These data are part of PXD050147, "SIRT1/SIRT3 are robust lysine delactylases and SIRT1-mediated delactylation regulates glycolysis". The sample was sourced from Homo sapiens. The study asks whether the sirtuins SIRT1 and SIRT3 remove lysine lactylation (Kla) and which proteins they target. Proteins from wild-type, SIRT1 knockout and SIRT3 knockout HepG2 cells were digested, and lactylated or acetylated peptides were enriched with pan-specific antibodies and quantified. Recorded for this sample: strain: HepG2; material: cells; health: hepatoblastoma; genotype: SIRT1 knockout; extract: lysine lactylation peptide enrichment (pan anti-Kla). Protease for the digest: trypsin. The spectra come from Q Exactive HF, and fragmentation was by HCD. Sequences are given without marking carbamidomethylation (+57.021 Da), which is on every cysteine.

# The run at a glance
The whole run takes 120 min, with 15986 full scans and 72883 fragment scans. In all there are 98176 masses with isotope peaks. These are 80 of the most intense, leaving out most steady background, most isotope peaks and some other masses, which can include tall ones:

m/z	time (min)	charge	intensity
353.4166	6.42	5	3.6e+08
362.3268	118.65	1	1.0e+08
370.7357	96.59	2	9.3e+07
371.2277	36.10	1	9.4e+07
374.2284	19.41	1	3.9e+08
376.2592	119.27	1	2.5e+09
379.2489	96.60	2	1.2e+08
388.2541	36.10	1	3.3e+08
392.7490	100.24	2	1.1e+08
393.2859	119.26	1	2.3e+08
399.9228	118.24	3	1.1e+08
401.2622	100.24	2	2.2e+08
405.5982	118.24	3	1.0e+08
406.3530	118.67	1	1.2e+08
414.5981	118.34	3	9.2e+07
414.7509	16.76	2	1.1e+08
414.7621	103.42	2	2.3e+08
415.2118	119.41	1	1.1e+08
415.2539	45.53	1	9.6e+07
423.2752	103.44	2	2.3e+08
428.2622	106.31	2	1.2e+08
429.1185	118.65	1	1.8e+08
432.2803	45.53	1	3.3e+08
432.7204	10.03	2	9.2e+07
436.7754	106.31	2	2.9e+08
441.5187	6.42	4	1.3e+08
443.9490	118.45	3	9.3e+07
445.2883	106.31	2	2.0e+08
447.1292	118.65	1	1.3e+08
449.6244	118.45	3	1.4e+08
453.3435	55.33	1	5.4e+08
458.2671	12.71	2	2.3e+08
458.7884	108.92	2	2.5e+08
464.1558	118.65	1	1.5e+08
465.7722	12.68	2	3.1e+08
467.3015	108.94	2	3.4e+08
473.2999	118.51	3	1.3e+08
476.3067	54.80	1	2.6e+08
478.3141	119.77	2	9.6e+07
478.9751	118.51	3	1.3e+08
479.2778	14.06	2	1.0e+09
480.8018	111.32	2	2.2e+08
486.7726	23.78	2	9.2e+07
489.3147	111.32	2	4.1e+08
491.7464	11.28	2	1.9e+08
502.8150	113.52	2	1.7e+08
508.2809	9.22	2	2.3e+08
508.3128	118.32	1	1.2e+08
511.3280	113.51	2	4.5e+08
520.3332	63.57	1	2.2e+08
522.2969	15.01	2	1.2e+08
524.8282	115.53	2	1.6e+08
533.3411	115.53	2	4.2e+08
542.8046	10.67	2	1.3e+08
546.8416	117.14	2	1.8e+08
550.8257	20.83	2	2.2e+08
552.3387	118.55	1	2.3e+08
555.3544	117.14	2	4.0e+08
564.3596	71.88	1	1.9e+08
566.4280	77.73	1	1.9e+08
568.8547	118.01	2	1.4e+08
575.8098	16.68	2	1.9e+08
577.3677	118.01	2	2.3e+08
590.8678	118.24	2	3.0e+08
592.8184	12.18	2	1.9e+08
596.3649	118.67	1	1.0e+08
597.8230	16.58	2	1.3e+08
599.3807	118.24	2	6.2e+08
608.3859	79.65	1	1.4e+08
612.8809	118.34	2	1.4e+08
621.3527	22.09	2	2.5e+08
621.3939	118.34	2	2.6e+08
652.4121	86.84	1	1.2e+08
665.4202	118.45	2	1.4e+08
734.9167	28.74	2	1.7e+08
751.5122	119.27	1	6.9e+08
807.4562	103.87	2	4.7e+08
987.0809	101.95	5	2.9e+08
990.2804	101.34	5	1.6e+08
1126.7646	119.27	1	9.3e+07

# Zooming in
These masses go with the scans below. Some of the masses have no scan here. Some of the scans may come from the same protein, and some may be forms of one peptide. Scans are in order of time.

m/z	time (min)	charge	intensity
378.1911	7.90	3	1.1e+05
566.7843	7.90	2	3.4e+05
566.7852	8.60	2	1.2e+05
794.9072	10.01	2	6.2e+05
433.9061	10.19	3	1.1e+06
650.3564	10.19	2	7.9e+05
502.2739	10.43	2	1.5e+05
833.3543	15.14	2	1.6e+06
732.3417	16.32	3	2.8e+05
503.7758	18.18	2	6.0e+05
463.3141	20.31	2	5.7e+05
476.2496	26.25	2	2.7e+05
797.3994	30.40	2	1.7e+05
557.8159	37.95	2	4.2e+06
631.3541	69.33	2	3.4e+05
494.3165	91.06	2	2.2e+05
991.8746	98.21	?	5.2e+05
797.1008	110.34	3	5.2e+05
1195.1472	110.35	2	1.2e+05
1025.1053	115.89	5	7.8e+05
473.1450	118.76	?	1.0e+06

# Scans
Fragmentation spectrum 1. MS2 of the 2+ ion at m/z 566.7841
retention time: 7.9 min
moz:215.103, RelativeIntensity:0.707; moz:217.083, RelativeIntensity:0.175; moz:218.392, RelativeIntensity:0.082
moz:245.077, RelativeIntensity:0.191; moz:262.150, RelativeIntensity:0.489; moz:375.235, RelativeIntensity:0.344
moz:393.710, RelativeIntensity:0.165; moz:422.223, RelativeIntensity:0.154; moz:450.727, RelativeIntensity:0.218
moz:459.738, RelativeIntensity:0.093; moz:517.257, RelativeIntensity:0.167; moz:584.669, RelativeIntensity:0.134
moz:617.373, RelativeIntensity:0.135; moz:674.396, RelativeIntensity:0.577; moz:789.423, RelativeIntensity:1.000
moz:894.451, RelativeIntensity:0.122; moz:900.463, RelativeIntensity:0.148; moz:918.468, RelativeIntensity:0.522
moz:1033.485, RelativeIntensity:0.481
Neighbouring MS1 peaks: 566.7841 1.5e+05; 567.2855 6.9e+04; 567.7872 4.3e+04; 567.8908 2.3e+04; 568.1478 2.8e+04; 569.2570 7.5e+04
Ion assignments: 375.235 y2 +K(lac)R, 789.423 y5 +EER, 918.468 y6 +E, 459.738 y6(2+), 1033.485 y7 +D, 517.257 y7(2+), 215.103 b2 +VD, 900.463 y6-H2O, 450.727 y6-H2O(2+), 217.083 int DE-CO, 245.077 int DE
Peptide call: VDEEERK(lac)R
Certainty: highly likely
Source protein: Poly(A)-specific ribonuclease PARN (PARN, O95453)

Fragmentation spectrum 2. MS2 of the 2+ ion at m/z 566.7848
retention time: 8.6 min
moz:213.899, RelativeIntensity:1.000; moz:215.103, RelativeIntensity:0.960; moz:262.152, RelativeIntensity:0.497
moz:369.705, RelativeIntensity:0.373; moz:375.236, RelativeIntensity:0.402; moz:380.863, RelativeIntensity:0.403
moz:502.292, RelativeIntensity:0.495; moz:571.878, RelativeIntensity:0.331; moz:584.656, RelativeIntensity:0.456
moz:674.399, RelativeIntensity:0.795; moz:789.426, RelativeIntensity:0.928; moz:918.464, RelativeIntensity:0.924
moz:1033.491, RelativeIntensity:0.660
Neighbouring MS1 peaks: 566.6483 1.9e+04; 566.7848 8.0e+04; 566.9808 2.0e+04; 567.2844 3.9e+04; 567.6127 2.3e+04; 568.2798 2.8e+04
The same precursor as scan 1. Recurring here: scan 1's b2, y2, y5, y6 and y7.
Ion assignments: 375.236 y2 +K(lac)R, 789.426 y5 +EER, 918.464 y6 +E, 1033.491 y7 +D, 215.103 b2 +VD
Peptide call: VDEEERK(lac)R
Certainty: highly likely
Source protein: Poly(A)-specific ribonuclease PARN (PARN, O95453)

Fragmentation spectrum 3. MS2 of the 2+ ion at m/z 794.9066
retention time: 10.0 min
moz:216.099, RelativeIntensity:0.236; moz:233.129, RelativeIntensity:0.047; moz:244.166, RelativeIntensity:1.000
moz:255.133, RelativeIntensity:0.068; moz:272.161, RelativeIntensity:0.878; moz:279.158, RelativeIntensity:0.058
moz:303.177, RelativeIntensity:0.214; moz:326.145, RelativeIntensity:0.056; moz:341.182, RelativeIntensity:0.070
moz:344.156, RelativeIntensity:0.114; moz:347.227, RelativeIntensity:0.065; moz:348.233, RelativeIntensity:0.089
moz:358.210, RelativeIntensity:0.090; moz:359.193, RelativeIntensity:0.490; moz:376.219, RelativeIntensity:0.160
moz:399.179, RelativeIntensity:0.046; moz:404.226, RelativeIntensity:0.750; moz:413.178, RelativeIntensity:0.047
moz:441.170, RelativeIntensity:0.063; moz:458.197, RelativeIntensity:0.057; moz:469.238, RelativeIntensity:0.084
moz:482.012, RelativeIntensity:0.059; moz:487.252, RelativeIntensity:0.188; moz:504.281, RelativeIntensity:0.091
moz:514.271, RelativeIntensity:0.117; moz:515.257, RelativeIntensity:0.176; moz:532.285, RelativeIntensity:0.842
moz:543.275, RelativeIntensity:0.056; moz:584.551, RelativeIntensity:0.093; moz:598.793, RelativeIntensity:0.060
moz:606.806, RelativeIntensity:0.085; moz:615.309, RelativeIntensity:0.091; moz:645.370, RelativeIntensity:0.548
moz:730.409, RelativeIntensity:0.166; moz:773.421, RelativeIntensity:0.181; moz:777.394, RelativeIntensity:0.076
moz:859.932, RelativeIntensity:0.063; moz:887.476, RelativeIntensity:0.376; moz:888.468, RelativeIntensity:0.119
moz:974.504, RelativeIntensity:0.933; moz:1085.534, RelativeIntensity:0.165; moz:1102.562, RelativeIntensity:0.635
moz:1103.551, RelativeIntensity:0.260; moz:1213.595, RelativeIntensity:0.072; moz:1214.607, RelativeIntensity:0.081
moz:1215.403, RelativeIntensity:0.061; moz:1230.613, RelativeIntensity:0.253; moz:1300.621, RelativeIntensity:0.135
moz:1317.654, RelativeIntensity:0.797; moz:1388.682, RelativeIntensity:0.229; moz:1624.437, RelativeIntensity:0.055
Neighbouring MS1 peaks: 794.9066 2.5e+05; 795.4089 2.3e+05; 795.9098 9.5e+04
Ion assignments: 303.177 y2 +QR, 404.226 y3 +T, 532.285 y4 +Q, 645.370 y5 +I, 773.421 y6 +Q, 887.476 y7 +N, 974.504 y8 +S, 1102.562 y9 +Q, 1230.613 y10 +Q, 1317.654 y11 +S, 1388.682 y12 +A, 272.161 b2 +K(lac)A, 359.193 b3 +S, 487.252 b4 +Q, 615.309 b5 +Q, 514.271 y4-H2O, 515.257 y4-NH3, 1085.534 y9-NH3, 543.275 y9-NH3(2+), 1213.595 y10-NH3, 606.806 y10-H2O(2+), 1300.621 y11-NH3, 255.133 b2-NH3, 341.182 b3-H2O, 469.238 b4-H2O, 244.166 a2, 216.099 int SQ, 326.145 int SQQ-H2O, 344.156 int SQQ, 458.197 int QQSN, 1214.607 y10-NH3 13C
Peptide call: K(lac)ASQQSNQIQTQR
Certainty: highly likely
Source protein: CTD small phosphatase-like protein 2 (CTDSPL2, Q05D32)

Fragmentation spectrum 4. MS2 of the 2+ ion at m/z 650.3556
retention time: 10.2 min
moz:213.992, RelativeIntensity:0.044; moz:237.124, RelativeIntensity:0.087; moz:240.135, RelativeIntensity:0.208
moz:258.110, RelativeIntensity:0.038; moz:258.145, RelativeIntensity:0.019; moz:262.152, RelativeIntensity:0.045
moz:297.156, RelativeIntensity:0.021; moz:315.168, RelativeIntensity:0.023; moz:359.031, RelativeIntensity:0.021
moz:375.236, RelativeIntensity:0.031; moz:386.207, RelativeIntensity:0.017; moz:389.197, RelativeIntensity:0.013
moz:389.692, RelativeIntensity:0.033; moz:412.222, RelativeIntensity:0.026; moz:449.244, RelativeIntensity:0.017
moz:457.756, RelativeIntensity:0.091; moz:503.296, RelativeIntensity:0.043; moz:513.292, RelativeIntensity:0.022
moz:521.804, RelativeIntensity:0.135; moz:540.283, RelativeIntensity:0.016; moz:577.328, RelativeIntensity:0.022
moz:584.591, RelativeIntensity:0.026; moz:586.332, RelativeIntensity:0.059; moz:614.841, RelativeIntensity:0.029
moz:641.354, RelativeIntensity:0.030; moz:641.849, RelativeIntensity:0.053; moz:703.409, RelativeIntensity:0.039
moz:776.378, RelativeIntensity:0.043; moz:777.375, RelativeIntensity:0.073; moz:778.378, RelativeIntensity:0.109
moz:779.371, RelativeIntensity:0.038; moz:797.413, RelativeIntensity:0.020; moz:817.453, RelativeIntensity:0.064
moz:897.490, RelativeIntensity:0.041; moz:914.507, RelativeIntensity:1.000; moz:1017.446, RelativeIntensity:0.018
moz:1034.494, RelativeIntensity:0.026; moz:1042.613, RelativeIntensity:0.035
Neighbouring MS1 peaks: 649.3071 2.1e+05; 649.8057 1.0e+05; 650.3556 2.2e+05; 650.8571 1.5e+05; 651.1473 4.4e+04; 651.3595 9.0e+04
Ion assignments: 262.152 y2 +SR, 375.236 y3 +I, 503.296 y4 +Q, 703.409 y5 +K(lac), 817.453 y6 +N, 914.507 y7 +P, 457.756 y7(2+), 1042.613 y8 +K, 521.804 y8(2+), 586.332 y9(2+) +E, 614.841 y10(2+) +G, 258.110 b3 +AGE, 386.207 b4 +K, 797.413 b7 +PNK(lac), 897.490 y7-NH3, 449.244 y7-NH3(2+), 513.292 y8-NH3(2+), 577.328 y9-H2O(2+), 641.354 p-H2O(2+), 641.849 p-NH3(2+), 240.135 int EK-H2O, 258.145 int EK, 315.168 int NK(lac), 412.222 int PNK(lac), 540.283 int PNK(lac)Q
Peptide call: AGEKPNK(lac)QISR
Certainty: highly likely
Source protein: CTD small phosphatase-like protein 2 (CTDSPL2, Q05D32)

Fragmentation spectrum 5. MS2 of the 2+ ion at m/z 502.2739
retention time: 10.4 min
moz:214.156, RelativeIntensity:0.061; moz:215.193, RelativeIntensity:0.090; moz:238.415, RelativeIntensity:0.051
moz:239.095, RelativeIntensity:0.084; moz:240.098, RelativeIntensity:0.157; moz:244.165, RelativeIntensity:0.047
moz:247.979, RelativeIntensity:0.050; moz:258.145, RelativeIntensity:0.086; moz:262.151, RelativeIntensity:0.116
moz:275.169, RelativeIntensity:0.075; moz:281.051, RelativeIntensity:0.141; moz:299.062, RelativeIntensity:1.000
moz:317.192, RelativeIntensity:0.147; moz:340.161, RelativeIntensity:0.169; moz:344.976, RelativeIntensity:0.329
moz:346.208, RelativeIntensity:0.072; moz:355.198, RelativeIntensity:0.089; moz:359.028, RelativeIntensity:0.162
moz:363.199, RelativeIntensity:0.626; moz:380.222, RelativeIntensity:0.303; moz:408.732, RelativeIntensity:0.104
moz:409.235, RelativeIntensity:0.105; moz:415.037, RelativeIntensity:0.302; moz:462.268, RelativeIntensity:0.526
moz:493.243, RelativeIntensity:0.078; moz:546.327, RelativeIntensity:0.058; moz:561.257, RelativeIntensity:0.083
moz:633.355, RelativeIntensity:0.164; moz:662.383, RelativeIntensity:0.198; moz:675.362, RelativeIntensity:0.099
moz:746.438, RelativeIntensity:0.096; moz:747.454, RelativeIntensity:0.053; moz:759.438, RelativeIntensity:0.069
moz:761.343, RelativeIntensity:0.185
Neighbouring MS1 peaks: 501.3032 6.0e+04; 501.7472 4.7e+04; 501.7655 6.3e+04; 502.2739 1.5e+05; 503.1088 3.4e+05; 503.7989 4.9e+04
Ion assignments: 275.169 y2 +QK, 346.208 y3 +A, 546.327 y4 +K(lac), 633.355 y5 +S, 746.438 y6 +L, 258.145 y2-NH3, 240.098 b2-H2O
Peptide call: EQLSK(lac)AQK
Certainty: less likely
Other contenders: QELRMAQK (less likely)
The fragments do not clearly separate these candidates.
Source protein: RWD domain-containing protein 4 (RWDD4, Q6NW29), if the peptide is right

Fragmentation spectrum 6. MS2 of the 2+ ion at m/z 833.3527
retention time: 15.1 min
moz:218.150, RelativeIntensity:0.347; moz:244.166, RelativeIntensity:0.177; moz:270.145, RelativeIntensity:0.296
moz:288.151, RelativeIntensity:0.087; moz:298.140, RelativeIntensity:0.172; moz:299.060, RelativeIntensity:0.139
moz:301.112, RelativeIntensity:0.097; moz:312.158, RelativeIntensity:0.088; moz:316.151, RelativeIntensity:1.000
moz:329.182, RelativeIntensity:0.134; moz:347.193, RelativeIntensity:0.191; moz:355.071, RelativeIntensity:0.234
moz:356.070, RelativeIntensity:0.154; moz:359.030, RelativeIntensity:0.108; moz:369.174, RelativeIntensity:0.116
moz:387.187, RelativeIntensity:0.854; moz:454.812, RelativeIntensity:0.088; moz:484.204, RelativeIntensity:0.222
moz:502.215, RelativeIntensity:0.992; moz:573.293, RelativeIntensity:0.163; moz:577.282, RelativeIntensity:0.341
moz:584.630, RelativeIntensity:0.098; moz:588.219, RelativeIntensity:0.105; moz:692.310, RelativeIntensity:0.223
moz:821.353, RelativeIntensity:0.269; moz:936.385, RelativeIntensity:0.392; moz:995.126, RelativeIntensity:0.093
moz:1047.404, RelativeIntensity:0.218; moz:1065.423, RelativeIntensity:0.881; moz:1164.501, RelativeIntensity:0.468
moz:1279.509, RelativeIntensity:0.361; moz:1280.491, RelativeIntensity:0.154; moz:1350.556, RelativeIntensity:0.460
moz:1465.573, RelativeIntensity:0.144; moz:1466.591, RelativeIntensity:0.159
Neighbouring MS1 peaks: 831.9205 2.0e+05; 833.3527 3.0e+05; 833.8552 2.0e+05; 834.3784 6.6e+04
Ion assignments: 218.150 y2 +AK, 347.193 y3 +E, 577.282 y5 +TE, 692.310 y6 +D, 821.353 y7 +E, 936.385 y8 +D, 1065.423 y9 +E, 1164.501 y10 +V, 1279.509 y11 +D, 1350.556 y12 +A, 1465.573 y13 +D, 316.151 b2 +K(lac)D, 387.187 b3 +A, 502.215 b4 +D, 329.182 y3-H2O, 1047.404 y9-H2O, 298.140 b2-H2O, 369.174 b3-H2O, 484.204 b4-H2O
Peptide call: K(lac)DADVEDEDTEEAK
Certainty: highly likely
Source protein: RNA helicase aquarius (AQR, O60306)

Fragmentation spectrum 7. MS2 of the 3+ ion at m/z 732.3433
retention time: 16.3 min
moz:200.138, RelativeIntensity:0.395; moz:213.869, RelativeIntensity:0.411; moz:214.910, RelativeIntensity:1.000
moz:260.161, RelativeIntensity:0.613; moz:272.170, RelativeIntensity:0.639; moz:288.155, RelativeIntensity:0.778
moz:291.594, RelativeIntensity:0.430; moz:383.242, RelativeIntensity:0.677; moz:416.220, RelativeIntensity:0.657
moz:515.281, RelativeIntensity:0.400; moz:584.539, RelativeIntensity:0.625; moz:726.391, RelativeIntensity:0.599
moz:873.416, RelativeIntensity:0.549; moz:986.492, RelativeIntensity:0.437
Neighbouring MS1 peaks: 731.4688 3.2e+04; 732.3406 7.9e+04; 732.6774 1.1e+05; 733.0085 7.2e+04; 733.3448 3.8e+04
Ion assignments: 383.242 y3 +HVK, 726.391 y6 +TNQ, 873.416 y7 +M(ox), 288.155 b2 +K(lac)S, 416.220 b3 +Q, 515.281 b4 +V, 260.161 a2
Peptide call: K(lac)SQVNGEAGSYEM(ox)TNQHVK
Certainty: about even
Source protein: CTD small phosphatase-like protein 2 (CTDSPL2, Q05D32), if the peptide is right

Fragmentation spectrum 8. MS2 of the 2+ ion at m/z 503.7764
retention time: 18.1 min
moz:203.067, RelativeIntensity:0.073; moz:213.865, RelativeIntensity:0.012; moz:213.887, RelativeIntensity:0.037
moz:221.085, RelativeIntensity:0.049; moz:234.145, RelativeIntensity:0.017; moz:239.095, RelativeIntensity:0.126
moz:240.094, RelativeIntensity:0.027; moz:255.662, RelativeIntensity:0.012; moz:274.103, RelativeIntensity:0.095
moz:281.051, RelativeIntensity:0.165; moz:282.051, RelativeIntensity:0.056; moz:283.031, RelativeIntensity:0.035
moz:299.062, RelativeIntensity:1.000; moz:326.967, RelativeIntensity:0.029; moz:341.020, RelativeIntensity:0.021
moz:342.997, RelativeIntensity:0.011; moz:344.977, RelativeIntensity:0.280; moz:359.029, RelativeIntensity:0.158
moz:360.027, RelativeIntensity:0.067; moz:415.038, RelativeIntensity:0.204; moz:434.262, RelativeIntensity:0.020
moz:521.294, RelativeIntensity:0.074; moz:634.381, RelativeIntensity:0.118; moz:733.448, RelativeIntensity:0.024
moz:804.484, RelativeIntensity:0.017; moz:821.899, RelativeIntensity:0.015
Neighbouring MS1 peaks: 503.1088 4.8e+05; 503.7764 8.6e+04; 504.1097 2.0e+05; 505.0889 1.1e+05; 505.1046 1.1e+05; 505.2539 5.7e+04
Ion assignments: 234.145 y2 +SK, 434.262 y3 +K(lac), 521.294 y4 +S, 634.381 y5 +L, 733.448 y6 +V, 804.484 y7 +A, 203.067 b2 +SD, 274.103 b3 +A
Peptide call: SDAVLSK(lac)SK
Certainty: highly likely
Source protein: Cell cycle checkpoint protein RAD17 (RAD17, O75943)

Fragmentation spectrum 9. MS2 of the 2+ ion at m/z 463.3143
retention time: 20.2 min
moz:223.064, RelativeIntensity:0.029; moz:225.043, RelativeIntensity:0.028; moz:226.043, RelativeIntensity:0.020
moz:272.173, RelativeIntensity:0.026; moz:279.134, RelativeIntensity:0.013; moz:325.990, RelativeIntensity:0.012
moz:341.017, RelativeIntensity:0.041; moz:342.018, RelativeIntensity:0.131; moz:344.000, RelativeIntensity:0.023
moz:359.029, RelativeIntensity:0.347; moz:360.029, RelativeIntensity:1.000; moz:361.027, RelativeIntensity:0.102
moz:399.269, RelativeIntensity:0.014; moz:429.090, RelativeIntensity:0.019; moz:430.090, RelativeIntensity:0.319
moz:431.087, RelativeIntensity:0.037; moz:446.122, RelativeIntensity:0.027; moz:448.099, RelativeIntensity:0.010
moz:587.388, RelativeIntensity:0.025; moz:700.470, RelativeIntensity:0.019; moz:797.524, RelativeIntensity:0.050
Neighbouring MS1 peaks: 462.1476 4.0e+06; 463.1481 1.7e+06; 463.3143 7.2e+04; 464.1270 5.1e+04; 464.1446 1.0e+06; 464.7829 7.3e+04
Ion assignments: 587.388 y4, 700.470 y5 +I, 797.524 y6 +P, 399.269 y6(2+)
Peptide call: KPIVLK(lac)R
Certainty: about even
Source protein: Sororin (CDCA5, Q96FF9), if the peptide is right

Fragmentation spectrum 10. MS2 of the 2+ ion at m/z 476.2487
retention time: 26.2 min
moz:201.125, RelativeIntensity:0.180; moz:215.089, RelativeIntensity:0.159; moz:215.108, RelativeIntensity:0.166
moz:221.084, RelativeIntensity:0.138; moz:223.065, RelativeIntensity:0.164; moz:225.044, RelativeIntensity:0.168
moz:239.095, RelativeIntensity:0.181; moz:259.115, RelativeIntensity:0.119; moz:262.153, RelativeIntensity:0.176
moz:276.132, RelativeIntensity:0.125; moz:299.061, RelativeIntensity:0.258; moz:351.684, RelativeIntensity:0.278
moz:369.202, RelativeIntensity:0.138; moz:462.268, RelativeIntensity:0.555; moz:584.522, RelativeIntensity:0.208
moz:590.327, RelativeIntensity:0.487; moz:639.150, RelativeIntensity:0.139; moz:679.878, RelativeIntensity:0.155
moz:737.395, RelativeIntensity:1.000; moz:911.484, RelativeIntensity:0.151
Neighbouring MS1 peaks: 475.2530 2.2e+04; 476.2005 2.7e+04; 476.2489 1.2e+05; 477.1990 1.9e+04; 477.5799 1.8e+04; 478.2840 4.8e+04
Ion assignments: 262.153 y2 +SR, 462.268 y3 +K(lac), 590.327 y4 +Q, 737.395 y5 +F, 369.202 y5(2+)
Peptide call: DVFQK(lac)SR
Certainty: highly likely
Source protein: TAF6-like RNA polymerase II p300/CBP-associated factor-associated factor 65 kDa subunit 6L (TAF6L, Q9Y6J9)

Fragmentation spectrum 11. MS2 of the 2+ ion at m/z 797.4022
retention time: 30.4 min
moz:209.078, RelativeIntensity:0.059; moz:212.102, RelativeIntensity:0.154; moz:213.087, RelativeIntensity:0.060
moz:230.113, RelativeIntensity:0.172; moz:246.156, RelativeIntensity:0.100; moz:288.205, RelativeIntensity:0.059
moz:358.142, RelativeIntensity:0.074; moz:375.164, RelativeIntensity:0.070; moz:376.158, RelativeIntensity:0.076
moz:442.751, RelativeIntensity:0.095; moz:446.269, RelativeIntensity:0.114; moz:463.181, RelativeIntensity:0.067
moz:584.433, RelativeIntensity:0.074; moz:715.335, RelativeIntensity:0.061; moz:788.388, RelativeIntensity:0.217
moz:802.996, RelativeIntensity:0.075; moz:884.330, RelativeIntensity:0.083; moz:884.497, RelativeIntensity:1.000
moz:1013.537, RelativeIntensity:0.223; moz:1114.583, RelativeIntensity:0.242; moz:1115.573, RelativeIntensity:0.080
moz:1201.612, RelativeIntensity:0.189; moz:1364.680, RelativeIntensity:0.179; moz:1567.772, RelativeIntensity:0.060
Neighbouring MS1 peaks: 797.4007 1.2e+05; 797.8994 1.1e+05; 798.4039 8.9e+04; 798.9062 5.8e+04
Ion assignments: 246.156 y2 +AR, 446.269 y3 +K(lac), 884.497 y7, 442.751 y7(2+), 1013.537 y8 +E, 1114.583 y9 +T, 1201.612 y10 +S, 1364.680 y11 +Y, 230.113 b2 +QT, 212.102 b2-H2O, 213.087 b2-NH3, 375.164 b3-H2O, 463.181 b4-NH3, 788.388 p-H2O(2+)
Peptide call: QTYSTEPNNLK(lac)AR
Certainty: more likely than not
Source protein: Large ribosomal subunit protein eL28 (RPL28, P46779), if the peptide is right

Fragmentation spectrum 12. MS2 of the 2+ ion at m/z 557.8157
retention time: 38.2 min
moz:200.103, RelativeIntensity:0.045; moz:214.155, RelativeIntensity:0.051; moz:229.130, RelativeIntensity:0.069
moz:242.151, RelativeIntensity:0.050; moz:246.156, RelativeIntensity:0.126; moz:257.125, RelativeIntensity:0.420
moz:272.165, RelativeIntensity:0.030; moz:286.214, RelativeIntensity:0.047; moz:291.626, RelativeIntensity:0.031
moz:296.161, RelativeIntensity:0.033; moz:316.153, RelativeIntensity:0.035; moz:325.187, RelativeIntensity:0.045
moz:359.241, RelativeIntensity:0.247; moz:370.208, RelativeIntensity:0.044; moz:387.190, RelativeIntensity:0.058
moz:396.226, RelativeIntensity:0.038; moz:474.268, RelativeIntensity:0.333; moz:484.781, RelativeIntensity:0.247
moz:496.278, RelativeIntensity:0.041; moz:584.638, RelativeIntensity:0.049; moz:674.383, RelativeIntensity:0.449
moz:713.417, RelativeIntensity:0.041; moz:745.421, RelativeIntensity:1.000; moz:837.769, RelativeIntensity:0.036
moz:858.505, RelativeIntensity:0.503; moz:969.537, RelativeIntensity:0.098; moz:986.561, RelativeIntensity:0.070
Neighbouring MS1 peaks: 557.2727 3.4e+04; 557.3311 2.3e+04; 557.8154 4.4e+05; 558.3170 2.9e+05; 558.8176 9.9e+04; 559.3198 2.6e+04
Ion assignments: 246.156 y2 +AR, 359.241 y3 +I, 474.268 y4 +D, 674.383 y5 +K(lac), 745.421 y6 +A, 858.505 y7 +L, 986.561 y8 +Q, 257.125 b3 +GAQ, 370.208 b4 +L, 969.537 y8-NH3, 484.781 y8-H2O(2+), 229.130 a3, 200.103 int AQ, 214.155 int QL-CO, 242.151 int QL, 387.190 int AK(lac)D
Peptide call: GAQLAK(lac)DIAR
Certainty: more likely than not
Source protein: U2 small nuclear ribonucleoprotein A' (SNRPA1, P09661), if the peptide is right

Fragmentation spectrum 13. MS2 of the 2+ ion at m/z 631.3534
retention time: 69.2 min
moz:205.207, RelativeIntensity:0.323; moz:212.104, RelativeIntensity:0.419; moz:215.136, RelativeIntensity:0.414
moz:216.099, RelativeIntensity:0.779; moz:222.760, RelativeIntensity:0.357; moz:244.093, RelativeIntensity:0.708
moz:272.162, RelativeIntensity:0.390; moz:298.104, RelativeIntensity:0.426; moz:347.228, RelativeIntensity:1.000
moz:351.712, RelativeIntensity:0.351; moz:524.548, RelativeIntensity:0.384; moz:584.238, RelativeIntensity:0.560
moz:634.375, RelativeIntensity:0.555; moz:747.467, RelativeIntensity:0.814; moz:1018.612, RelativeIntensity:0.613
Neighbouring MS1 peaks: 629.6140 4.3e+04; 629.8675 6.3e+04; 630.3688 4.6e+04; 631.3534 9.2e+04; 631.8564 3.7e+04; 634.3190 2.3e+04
Ion assignments: 347.228 y2 +K(lac)K, 634.375 y5 +SSI, 747.467 y6 +L, 1018.612 y9 +TGL, 244.093 b2 +NE, 216.099 a2, 272.162 int TGL
Peptide call: NETGLLSSIK(lac)K
Certainty: less likely
Source protein: CTD small phosphatase-like protein 2 (CTDSPL2, Q05D32), if the peptide is right

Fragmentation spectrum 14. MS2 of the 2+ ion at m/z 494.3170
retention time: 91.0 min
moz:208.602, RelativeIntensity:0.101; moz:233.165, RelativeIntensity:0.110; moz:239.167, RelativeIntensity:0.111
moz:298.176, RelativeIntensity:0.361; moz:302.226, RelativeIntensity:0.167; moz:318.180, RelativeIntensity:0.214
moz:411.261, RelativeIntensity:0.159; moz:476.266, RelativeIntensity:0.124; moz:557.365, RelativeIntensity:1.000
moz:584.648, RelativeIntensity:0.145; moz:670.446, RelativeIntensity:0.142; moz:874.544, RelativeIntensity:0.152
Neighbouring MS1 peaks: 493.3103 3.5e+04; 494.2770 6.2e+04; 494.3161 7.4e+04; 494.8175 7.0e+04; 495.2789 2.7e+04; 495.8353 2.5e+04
Ion assignments: 557.365 y4, 670.446 y5 +L, 874.544 y7 +GF, 318.180 b3 +IGF, 298.176 int PK(lac), 411.261 int LPK(lac)
Peptide call: IGFLPK(lac)IK
Certainty: less likely
Other contenders: LGFIPK(lac)LK (less likely)
These differ only by I and L, which have the same mass.
Source protein: Rho guanine nucleotide exchange factor 12 (ARHGEF12, Q9NZN5) (or a close relative), if the peptide is right

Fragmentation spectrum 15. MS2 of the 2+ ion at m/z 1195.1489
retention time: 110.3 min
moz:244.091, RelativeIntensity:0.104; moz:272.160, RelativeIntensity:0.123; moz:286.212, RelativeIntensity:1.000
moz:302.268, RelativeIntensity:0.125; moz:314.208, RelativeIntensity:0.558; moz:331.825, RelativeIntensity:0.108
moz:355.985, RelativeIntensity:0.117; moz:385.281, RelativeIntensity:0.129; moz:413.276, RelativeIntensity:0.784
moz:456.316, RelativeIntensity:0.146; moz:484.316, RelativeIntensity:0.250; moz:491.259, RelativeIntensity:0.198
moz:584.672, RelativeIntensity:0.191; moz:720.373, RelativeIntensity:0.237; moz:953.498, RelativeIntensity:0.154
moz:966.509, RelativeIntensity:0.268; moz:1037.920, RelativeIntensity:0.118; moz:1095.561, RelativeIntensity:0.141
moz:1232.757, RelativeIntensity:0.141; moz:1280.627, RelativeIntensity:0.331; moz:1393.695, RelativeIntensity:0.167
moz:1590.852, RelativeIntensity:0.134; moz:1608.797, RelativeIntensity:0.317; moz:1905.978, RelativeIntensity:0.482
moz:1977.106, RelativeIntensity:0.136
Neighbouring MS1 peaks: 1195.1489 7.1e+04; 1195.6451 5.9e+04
Ion assignments: 491.259 y4, 720.373 y6 +TQ, 966.509 y8 +FV, 1095.561 y9 +E, 1280.627 y11 +NA, 1393.695 y12 +I, 1608.797 y14 +SQ, 1905.978 y17 +PTV, 953.498 y17(2+), 314.208 b2 +K(lac)I, 413.276 b3 +V, 484.316 b4 +A, 286.212 a2, 385.281 a3, 456.316 a4
Peptide call: K(lac)IVAPTVSQINAEFVTQLACK
Certainty: highly likely
Source protein: RNA helicase aquarius (AQR, O60306)

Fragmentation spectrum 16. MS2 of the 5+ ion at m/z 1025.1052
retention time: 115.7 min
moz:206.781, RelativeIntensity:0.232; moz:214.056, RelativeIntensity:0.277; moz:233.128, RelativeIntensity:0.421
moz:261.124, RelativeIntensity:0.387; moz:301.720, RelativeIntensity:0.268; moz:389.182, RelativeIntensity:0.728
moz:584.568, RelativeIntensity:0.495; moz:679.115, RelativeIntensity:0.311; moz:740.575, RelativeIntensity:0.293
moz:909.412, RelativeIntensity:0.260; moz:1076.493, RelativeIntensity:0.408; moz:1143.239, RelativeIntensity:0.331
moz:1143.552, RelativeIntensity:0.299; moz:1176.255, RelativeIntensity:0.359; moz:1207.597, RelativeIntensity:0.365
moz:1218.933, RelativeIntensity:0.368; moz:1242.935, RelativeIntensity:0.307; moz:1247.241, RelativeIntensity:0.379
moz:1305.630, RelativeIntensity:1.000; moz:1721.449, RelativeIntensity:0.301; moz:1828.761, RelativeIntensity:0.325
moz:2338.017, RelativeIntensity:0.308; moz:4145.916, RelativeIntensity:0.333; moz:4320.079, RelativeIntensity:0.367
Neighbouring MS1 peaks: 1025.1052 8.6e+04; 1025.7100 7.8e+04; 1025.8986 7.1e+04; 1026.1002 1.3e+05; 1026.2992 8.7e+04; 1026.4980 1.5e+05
Ion assignments: none made
Peptide call: no confident match

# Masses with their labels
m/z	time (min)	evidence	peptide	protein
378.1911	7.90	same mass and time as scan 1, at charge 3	VDEEERK(lac)R	PARN
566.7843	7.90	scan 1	VDEEERK(lac)R	PARN
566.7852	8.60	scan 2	VDEEERK(lac)R	PARN
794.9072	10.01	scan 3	K(lac)ASQQSNQIQTQR	CTDSPL2
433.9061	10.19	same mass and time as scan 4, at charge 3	AGEKPNK(lac)QISR	CTDSPL2
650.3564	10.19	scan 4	AGEKPNK(lac)QISR	CTDSPL2
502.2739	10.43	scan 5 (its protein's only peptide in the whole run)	EQLSK(lac)AQK (only a guess)	RWDD4, if the peptide is right (rests on one peptide)
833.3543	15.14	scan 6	K(lac)DADVEDEDTEEAK	AQR
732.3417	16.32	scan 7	K(lac)SQVNGEAGSYEM(ox)TNQHVK (only a guess)	CTDSPL2, if the peptide is right
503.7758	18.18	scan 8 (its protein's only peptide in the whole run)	SDAVLSK(lac)SK	RAD17 (rests on one peptide)
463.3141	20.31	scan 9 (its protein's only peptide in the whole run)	KPIVLK(lac)R (only a guess)	CDCA5, if the peptide is right (rests on one peptide)
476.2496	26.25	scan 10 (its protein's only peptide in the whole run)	DVFQK(lac)SR	TAF6L (rests on one peptide)
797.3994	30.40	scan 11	QTYSTEPNNLK(lac)AR (uncertain)	RPL28, if the peptide is right
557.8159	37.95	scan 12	GAQLAK(lac)DIAR (uncertain)	SNRPA1, if the peptide is right
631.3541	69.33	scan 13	NETGLLSSIK(lac)K (only a guess)	CTDSPL2, if the peptide is right
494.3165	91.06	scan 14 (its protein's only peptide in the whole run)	IGFLPK(lac)IK (only a guess)	ARHGEF12 (or a close relative), if the peptide is right (rests on one peptide)
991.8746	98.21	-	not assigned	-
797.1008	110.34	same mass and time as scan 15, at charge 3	K(lac)IVAPTVSQINAEFVTQLACK	AQR
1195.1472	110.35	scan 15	K(lac)IVAPTVSQINAEFVTQLACK	AQR
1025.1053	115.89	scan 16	not assigned	-
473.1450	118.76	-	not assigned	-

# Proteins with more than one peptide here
- Scans 3 and 4: 2 peptides of CTD small phosphatase-like protein 2 (CTDSPL2, Q05D32). These scans cover residues 7-19 and 89-99 of its 466 residues. Scans 7 and 13 may belong here too.
- Scans 6 and 15: 2 peptides of RNA helicase aquarius (AQR, O60306). These scans cover residues 9-29 and 762-775 of its 1485 residues.